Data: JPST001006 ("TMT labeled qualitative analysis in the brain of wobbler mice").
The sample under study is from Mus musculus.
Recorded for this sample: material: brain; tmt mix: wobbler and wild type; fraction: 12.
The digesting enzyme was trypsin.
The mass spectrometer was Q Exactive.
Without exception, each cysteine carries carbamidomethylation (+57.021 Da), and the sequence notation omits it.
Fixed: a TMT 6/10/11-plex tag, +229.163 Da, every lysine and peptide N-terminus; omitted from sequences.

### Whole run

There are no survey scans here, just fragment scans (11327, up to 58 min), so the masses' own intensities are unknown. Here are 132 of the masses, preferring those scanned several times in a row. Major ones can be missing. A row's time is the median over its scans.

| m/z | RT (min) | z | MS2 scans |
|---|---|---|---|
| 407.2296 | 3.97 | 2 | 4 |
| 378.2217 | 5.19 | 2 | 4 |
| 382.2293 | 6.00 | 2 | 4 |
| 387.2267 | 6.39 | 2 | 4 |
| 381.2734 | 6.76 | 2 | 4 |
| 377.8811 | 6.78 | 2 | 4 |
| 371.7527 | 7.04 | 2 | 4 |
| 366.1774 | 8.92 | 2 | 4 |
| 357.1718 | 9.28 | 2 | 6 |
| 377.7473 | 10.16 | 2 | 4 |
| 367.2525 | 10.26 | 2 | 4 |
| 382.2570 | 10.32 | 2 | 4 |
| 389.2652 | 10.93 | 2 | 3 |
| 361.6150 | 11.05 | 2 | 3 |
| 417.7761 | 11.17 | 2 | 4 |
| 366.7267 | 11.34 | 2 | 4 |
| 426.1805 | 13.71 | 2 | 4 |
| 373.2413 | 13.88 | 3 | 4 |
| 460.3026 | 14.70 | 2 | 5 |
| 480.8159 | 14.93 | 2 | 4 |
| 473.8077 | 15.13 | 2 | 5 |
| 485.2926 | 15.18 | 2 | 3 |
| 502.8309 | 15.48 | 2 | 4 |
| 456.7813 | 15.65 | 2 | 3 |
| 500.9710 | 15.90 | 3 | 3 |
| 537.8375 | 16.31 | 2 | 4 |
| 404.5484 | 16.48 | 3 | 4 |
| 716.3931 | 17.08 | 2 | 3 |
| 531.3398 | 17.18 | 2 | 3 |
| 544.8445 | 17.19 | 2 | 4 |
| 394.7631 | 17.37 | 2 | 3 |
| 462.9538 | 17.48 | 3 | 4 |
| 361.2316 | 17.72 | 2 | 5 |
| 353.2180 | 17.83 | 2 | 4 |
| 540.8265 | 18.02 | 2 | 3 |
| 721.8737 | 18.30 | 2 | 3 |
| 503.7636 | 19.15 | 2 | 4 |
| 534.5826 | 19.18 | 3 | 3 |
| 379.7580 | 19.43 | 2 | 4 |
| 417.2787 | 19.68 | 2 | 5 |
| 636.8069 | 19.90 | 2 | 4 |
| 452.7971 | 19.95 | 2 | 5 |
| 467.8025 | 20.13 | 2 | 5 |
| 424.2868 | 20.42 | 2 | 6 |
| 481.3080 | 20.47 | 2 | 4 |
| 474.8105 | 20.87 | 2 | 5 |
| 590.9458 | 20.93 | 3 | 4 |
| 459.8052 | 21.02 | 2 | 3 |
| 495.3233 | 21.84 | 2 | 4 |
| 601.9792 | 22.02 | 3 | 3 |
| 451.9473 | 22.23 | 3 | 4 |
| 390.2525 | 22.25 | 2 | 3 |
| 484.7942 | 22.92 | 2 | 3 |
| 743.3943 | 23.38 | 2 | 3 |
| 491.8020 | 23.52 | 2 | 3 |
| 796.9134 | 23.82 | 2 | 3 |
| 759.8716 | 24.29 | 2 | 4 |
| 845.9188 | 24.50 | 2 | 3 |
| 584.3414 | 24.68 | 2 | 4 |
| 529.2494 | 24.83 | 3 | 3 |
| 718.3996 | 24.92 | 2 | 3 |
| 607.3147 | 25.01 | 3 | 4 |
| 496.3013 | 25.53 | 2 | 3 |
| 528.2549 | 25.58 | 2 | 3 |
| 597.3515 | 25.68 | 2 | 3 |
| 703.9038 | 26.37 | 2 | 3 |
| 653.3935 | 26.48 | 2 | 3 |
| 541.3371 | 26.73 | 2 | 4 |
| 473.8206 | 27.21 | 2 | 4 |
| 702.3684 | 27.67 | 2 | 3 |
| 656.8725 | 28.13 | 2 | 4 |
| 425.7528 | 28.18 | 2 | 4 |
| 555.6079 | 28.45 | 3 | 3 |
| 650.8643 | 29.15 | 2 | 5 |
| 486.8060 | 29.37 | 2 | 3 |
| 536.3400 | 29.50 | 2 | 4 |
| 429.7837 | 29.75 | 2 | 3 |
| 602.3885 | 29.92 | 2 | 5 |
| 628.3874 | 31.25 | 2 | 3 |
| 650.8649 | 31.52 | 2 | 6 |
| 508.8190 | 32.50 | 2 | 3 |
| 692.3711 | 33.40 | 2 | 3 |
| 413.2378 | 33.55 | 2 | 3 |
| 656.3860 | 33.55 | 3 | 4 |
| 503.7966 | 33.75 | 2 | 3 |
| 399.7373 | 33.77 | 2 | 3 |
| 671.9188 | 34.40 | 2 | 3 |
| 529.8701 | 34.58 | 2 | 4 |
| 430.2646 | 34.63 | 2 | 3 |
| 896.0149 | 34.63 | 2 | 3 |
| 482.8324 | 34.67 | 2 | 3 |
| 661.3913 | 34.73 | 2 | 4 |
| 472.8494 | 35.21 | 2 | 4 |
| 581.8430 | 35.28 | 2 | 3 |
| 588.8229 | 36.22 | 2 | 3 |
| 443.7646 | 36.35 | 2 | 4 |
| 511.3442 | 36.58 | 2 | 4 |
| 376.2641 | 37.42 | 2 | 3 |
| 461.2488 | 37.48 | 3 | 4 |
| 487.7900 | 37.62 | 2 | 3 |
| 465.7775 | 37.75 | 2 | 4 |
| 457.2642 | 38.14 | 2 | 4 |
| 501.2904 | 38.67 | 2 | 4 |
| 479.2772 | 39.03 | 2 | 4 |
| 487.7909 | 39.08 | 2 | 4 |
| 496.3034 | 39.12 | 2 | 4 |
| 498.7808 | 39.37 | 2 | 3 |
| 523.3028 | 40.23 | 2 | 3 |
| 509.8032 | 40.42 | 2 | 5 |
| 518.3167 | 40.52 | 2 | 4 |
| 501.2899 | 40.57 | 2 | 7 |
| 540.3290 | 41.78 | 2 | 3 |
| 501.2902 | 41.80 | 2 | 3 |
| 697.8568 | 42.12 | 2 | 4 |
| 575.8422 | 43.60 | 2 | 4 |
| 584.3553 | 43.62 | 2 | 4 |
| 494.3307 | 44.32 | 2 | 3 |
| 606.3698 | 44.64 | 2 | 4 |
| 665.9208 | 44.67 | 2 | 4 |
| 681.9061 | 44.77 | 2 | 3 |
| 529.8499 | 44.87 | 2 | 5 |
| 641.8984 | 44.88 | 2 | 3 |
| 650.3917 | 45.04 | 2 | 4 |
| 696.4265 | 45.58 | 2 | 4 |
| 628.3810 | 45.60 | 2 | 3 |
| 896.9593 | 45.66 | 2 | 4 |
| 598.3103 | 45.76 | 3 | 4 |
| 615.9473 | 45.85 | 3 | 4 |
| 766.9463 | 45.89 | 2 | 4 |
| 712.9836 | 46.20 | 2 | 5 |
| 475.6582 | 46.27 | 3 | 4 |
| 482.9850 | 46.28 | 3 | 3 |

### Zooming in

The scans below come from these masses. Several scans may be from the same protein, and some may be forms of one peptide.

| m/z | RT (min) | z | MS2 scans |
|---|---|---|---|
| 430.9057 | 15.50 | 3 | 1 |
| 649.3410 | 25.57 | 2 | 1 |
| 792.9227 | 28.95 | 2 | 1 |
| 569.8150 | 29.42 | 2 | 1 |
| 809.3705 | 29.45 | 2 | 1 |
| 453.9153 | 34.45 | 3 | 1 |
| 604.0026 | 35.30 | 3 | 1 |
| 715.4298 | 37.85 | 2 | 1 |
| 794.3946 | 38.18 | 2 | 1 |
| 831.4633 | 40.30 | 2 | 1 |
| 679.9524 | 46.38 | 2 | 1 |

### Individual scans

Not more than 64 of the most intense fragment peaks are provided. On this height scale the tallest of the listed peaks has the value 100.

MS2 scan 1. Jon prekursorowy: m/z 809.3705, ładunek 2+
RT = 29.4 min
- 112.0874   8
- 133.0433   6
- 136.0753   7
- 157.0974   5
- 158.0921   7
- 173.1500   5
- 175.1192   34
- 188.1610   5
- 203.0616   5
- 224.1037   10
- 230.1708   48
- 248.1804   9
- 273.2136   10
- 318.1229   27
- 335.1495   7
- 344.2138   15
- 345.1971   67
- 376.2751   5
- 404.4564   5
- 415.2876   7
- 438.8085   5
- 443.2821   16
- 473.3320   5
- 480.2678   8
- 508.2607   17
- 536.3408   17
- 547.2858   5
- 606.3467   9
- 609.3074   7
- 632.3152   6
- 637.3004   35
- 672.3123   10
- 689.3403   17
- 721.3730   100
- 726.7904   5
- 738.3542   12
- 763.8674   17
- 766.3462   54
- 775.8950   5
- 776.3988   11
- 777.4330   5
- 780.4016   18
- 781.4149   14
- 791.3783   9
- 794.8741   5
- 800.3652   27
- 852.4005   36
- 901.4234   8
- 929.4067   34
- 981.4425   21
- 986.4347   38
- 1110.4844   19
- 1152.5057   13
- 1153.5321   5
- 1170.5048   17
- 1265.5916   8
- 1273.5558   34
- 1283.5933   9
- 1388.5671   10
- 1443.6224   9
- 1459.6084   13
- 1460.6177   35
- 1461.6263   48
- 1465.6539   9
Matches:
* DYEEYGPSICR 0.99
Fragment matches:
345.1971  b1
766.3462  b4
230.1708  tag ion
986.4347  b6
852.4005  y7
637.3004  b3
175.1192  y1
929.4067  b5
1273.5558  y10
318.1229  y2-NH3
800.3652  parent-H2O²⁺
981.4425  y8
1110.4844  y9
689.3403  y6
508.2607  b2
1170.5048  b8
1152.5057  b8-H2O
738.3542  a4
672.3123  y6-NH3
1443.6224  b10
1283.5933  b9
1265.5916  b9-H2O
480.2678  a2
112.0874  immonium R-NH3
335.1495  y2
609.3074  a3
158.0921  y1-NH3
136.0753  immonium Y
632.3152  y5
133.0433  immonium C(cam)

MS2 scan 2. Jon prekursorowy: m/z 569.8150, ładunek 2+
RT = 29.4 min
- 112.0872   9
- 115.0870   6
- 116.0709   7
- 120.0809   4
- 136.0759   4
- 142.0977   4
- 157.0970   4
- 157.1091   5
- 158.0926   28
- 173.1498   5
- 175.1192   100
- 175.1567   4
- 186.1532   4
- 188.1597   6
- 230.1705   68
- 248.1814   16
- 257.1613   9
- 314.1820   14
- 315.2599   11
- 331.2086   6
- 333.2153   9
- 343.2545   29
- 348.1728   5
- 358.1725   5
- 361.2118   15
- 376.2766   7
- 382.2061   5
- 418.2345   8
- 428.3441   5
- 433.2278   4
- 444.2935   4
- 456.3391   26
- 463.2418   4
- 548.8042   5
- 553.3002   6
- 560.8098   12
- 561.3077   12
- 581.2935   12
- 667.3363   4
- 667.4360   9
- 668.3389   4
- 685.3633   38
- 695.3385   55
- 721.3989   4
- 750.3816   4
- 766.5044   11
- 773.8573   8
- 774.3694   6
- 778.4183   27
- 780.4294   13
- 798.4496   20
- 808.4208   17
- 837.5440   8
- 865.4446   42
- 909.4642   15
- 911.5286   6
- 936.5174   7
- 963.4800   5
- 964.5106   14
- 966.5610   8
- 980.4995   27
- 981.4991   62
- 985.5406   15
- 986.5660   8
Matches:
* MGYNIGVR 0.99
Fragment matches:
175.1192  y1
230.1705  tag ion
695.3385  b4
865.4446  b6
158.0926  y1-NH3
778.4183  y7
808.4208  b5
361.2118  b1
964.5106  b7
314.1820  y3-NH3
780.4294  a5
561.3077  parent-NH3²⁺
581.2935  b3
560.8098  parent-H2O²⁺
257.1613  y2-NH3
333.2153  a1
112.0872  immonium R-NH3
418.2345  b2
936.5174  a7
331.2086  y3
553.3002  a3
157.1091  y1-H2O
136.0759  immonium Y
444.2935  y4
157.0970  internal GV
721.3989  y6

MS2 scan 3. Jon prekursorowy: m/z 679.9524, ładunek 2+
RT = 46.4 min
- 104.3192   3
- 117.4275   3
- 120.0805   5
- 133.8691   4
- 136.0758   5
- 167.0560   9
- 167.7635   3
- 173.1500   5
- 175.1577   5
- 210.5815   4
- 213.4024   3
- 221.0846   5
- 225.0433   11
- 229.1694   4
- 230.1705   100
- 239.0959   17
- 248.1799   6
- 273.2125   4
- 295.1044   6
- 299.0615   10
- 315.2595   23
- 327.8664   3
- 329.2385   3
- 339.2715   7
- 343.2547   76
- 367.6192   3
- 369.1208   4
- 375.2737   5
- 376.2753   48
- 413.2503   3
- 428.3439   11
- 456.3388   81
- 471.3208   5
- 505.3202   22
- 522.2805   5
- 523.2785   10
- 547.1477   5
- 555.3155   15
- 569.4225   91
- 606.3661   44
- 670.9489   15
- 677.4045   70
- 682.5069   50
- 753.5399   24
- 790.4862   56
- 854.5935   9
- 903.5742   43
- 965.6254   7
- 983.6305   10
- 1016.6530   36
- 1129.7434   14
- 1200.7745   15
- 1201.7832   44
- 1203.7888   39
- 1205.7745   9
Matches:
* LLLIATEK 0.99
Fragment matches:
230.1705  tag ion
569.4225  b3
456.3388  b2
343.2547  b1
677.4045  y4
790.4862  y5
682.5069  b4
376.2753  y1
606.3661  y3
903.5742  y6
1016.6530  y7
753.5399  b5
315.2595  a1
505.3202  y2
670.9489  parent-H2O²⁺
428.3439  a2
983.6305  b7
854.5935  b6
965.6254  b7-H2O

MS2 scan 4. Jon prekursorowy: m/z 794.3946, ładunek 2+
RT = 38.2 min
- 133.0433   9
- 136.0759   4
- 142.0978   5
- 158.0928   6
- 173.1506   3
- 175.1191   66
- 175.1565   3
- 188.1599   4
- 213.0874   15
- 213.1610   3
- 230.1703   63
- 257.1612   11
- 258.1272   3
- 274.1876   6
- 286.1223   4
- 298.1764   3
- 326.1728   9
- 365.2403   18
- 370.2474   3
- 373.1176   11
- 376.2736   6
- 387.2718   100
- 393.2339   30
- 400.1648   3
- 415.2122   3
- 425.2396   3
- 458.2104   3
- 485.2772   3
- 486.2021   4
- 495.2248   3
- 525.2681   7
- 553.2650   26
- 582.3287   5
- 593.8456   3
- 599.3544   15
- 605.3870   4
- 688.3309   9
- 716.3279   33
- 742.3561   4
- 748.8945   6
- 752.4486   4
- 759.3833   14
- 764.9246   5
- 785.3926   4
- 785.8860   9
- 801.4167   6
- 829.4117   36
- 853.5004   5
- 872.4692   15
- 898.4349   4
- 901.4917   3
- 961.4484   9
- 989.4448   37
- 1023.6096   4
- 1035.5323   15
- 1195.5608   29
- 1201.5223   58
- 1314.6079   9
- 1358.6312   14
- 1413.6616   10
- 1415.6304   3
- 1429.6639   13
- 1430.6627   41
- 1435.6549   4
Matches:
* YCYICPDIVR 0.99
Fragment matches:
387.2718  y3
175.1191  y1
230.1703  tag ion
1201.5223  b7
989.4448  b5
829.4117  b4
716.3279  b3
393.2339  b1
1195.5608  y9
553.2650  b2
365.2403  a1
213.0874  internal PD
599.3544  y5
872.4692  y7
1035.5323  y8
759.3833  y6
373.1176  internal CPD
257.1612  y2-NH3
133.0433  immonium C(cam)
1314.6079  b8
961.4484  a5
326.1728  internal PDI
785.8860  parent-NH3²⁺
688.3309  a3
525.2681  a2
158.0928  y1-NH3
801.4167  a4
274.1876  y2
582.3287  y5-NH3
486.2021  internal ICPD
136.0759  immonium Y
742.3561  y6-NH3
785.3926  parent-H2O²⁺
485.2772  y4-NH3
425.2396  internal PDIV
370.2474  y3-NH3
213.1610  internal IV

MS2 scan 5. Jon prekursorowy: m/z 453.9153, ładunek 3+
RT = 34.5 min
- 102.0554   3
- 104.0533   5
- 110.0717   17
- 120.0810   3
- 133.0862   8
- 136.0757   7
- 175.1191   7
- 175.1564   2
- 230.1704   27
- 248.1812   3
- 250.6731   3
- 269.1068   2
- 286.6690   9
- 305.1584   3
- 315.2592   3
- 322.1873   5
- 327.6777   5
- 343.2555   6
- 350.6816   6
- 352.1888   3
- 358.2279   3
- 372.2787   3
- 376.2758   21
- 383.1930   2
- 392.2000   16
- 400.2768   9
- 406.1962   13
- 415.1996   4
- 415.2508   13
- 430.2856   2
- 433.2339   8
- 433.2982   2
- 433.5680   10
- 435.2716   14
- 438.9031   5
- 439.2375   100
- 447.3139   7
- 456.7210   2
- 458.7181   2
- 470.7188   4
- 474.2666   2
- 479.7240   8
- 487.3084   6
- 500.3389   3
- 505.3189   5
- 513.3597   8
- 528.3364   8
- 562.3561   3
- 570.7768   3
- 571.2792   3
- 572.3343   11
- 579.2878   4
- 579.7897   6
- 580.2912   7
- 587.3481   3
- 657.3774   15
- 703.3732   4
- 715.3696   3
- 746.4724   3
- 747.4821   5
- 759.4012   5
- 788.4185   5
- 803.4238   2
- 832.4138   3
Matches:
* QGIEMHLFR 0.99
Fragment matches:
230.1704  tag ion
110.0717  immonium H
657.3774  b4
435.2716  y3
415.2508  b2
572.3343  y4
286.6690  y4²⁺
528.3364  b3
175.1191  y1
322.1873  y2
104.0533  immonium M
788.4185  b5
703.3732  y5
102.0554  immonium E
358.2279  b1
120.0810  immonium F
352.1888  y5²⁺
832.4138  y6
500.3389  a3
305.1584  y2-NH3

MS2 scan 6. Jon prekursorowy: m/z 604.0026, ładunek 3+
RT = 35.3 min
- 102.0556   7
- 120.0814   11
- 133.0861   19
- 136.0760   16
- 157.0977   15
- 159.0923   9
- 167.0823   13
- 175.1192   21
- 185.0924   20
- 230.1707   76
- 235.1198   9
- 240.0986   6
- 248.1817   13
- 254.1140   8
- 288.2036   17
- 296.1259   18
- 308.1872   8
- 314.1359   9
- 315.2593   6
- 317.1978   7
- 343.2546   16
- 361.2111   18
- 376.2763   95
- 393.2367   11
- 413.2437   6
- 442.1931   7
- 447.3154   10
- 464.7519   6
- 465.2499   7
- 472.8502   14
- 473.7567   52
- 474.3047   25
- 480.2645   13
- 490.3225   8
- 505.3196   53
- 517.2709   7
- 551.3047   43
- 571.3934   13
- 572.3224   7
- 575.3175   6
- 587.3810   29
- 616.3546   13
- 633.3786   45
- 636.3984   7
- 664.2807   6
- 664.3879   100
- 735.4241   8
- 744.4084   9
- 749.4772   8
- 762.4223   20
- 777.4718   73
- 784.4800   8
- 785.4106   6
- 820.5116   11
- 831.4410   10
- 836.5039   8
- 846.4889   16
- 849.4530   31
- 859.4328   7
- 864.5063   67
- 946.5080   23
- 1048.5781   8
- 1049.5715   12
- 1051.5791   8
Matches:
* YSALLSPSEQEK 0.99
Fragment matches:
664.3879  b4
376.2763  y1
230.1707  tag ion
777.4718  b5
864.5063  b6
505.3196  y2
473.7567  y6²⁺
633.3786  y3
551.3047  b3
849.4530  y5
946.5080  y6
762.4223  y4
185.0924  internal SP
296.1259  internal PSE-H2O
846.4889  b6-H2O
136.0760  immonium Y
157.0977  internal SP-CO
167.0823  internal SP-H2O
616.3546  y3-NH3
480.2645  b2
393.2367  b1
831.4410  y5-H2O
744.4084  y4-H2O
314.1359  internal PSE
749.4772  a5
308.1872  y3-H2O²⁺
836.5039  a6
442.1931  internal PSEQ
102.0556  immonium E
517.2709  y7²⁺
465.2499  y6-H2O²⁺ 13C
464.7519  y6-H2O²⁺

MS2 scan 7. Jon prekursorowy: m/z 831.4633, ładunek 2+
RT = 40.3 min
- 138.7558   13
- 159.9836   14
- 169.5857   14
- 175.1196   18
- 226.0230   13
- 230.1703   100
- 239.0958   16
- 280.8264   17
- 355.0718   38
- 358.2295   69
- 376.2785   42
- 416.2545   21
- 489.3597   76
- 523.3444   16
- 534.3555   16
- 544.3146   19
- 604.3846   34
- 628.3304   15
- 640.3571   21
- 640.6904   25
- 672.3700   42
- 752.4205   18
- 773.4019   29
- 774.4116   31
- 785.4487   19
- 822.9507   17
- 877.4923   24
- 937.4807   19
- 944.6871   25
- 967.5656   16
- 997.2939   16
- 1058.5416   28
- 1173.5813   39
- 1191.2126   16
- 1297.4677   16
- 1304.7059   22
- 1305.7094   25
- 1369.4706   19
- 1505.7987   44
Matches:
* QWQLSADDLK 0.99
Fragment matches:
230.1703  tag ion
489.3597  y2
358.2295  b1
376.2785  y1
672.3700  b3
1173.5813  b8
604.3846  y3
1058.5416  b7
1305.7094  y9 13C
877.4923  y6
1304.7059  y9
785.4487  b4
544.3146  b2
822.9507  parent-NH3²⁺

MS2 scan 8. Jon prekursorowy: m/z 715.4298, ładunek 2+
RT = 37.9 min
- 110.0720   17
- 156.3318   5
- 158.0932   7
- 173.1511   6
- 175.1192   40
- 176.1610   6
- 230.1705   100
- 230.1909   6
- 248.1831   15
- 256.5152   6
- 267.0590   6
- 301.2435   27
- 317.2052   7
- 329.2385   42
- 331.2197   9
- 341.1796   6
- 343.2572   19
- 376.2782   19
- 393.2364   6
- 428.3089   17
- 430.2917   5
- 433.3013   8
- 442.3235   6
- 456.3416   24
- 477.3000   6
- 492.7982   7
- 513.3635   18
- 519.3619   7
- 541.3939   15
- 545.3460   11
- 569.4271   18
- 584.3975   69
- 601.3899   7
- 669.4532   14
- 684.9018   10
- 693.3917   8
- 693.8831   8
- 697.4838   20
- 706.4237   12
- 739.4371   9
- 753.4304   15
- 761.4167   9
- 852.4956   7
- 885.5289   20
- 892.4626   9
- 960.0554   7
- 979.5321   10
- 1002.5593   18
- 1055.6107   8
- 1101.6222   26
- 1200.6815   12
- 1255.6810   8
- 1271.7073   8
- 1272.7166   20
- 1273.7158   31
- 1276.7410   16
Matches:
* VVLQSEVASLR 0.99
Fragment matches:
230.1705  tag ion
329.2385  b1
175.1192  y1
301.2435  a1
1101.6222  y10
885.5289  b6
1002.5593  y9
428.3089  b2
541.3939  b3
669.4532  b4
706.4237  parent-H2O²⁺
545.3460  y5
761.4167  y7
158.0932  y1-NH3

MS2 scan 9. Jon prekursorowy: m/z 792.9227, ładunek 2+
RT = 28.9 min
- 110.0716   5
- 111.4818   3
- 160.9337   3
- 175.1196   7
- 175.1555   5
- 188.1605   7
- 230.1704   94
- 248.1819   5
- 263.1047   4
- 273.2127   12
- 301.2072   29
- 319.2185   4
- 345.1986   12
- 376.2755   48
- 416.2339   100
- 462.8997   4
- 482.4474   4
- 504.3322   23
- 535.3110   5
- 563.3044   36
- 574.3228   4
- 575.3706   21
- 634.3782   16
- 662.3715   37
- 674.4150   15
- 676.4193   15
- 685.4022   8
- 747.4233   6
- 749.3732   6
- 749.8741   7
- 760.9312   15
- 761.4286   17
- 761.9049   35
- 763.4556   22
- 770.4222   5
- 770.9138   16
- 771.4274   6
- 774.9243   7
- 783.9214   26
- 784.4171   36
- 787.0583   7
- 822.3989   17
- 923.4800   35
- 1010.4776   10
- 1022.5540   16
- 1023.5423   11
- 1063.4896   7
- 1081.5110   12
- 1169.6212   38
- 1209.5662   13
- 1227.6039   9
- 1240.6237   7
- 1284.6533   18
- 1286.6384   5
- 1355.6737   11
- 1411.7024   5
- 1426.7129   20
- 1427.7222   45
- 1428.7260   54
Matches:
* ADFVCSTAQK 0.99
Fragment matches:
416.2339  b2
230.1704  tag ion
376.2755  y1
1169.6212  y8
662.3715  b4
563.3044  b3
784.4171  parent-NH3²⁺
923.4800  y6
301.2072  b1
783.9214  parent-H2O²⁺
504.3322  y2
763.4556  y5
575.3706  y3
1284.6533  y9
822.3989  b5
634.3782  a4
1022.5540  y7
676.4193  y4
1209.5662  b9
273.2127  a1
1081.5110  b8
1010.4776  b7
1063.4896  b8-H2O
535.3110  a3
263.1047  internal DF

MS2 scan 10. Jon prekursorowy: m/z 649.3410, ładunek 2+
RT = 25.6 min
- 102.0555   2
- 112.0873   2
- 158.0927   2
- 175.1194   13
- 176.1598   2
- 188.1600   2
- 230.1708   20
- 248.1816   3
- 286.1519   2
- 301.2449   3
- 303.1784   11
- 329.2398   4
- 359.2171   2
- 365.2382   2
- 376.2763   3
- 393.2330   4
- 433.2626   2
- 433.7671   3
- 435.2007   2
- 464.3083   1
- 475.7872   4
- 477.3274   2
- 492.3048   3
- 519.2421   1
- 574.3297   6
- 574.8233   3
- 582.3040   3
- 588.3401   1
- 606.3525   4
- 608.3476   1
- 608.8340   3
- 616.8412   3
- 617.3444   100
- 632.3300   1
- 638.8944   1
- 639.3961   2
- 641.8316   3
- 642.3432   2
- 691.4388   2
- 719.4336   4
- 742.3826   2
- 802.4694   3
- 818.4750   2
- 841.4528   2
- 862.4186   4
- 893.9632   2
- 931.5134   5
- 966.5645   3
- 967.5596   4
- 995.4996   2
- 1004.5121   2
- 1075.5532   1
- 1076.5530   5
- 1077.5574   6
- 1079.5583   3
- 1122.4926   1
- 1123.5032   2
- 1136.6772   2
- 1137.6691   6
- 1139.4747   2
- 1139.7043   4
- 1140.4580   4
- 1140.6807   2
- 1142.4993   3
Matches:
* YVNLM[Oxidation]EQR 0.99
Fragment matches:
617.3444  parent-CH4SO²⁺
230.1708  tag ion
175.1194  y1
303.1784  y2
931.5134  b6-CH4SO
393.2330  b1
719.4336  b4
606.3525  b3
802.4694  b5-CH4SO
492.3048  b2
365.2382  a1
158.0927  y1-NH3
841.4528  y7-CH4SO
112.0873  immonium R-NH3
691.4388  a4
286.1519  y2-NH3
742.3826  y6-CH4SO
995.4996  b6
102.0555  immonium E
464.3083  a2
588.3401  b3-H2O

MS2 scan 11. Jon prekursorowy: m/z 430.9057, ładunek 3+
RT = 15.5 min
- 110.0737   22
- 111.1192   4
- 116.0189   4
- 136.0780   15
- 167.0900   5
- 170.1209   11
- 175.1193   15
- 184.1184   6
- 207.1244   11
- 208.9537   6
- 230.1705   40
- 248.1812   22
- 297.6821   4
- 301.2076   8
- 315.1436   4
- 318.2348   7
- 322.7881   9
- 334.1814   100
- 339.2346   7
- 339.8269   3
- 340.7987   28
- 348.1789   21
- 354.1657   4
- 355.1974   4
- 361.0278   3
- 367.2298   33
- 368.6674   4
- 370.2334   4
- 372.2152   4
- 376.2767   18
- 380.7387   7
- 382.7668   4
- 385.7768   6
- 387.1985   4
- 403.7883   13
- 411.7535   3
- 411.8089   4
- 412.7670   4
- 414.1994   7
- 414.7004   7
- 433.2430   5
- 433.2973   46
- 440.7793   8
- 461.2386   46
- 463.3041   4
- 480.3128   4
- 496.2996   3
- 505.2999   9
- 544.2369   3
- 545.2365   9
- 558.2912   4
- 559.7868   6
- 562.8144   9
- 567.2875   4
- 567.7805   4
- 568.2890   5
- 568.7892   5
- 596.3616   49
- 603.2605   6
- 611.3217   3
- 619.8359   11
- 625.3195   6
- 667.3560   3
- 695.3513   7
Matches:
* ACPHYGK 0.99
Fragment matches:
596.3616  y3
461.2386  b2
433.2973  y2
230.1705  tag ion
110.0737  immonium H
348.1789  b4²⁺
376.2767  y1
136.0780  immonium Y
301.2076  b1
695.3513  b4
433.2430  a2
558.2912  b3
667.3560  a4

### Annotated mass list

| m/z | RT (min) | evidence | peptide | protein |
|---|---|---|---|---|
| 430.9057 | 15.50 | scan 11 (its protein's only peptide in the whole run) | ACPHYGK | Agpat4 (rests on one peptide) |
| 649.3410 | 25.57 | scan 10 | YVNLM[Oxidation]EQR | Plcb1 |
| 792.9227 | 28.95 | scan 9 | ADFVCSTAQK | Anln |
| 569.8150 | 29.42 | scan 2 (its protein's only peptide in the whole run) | MGYNIGVR | Trappc3 (rests on one peptide) |
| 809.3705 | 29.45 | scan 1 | DYEEYGPSICR | Actr3b |
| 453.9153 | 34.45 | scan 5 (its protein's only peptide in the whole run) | QGIEMHLFR | Sntb2 (rests on one peptide) |
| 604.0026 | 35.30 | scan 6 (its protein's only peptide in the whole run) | YSALLSPSEQEK | Acap2 (rests on one peptide) |
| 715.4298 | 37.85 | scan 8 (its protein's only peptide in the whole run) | VVLQSEVASLR | Sipa1l3 (rests on one peptide) |
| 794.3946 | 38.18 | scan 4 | YCYICPDIVR | Actr3b |
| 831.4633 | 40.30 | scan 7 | QWQLSADDLK | Cnp |
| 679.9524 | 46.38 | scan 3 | LLLIATEK | Anln |

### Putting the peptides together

- Scans 1 and 4: 2 peptides of Actin-related protein 3B (Actr3b, Q641P0). These scans cover residues 231-240 and 399-409 of its 418 residues.
- Scans 3 and 9: 2 peptides of Anillin (Anln, Q8K298). These scans cover residues 757-764 and 812-821 of its 1121 residues.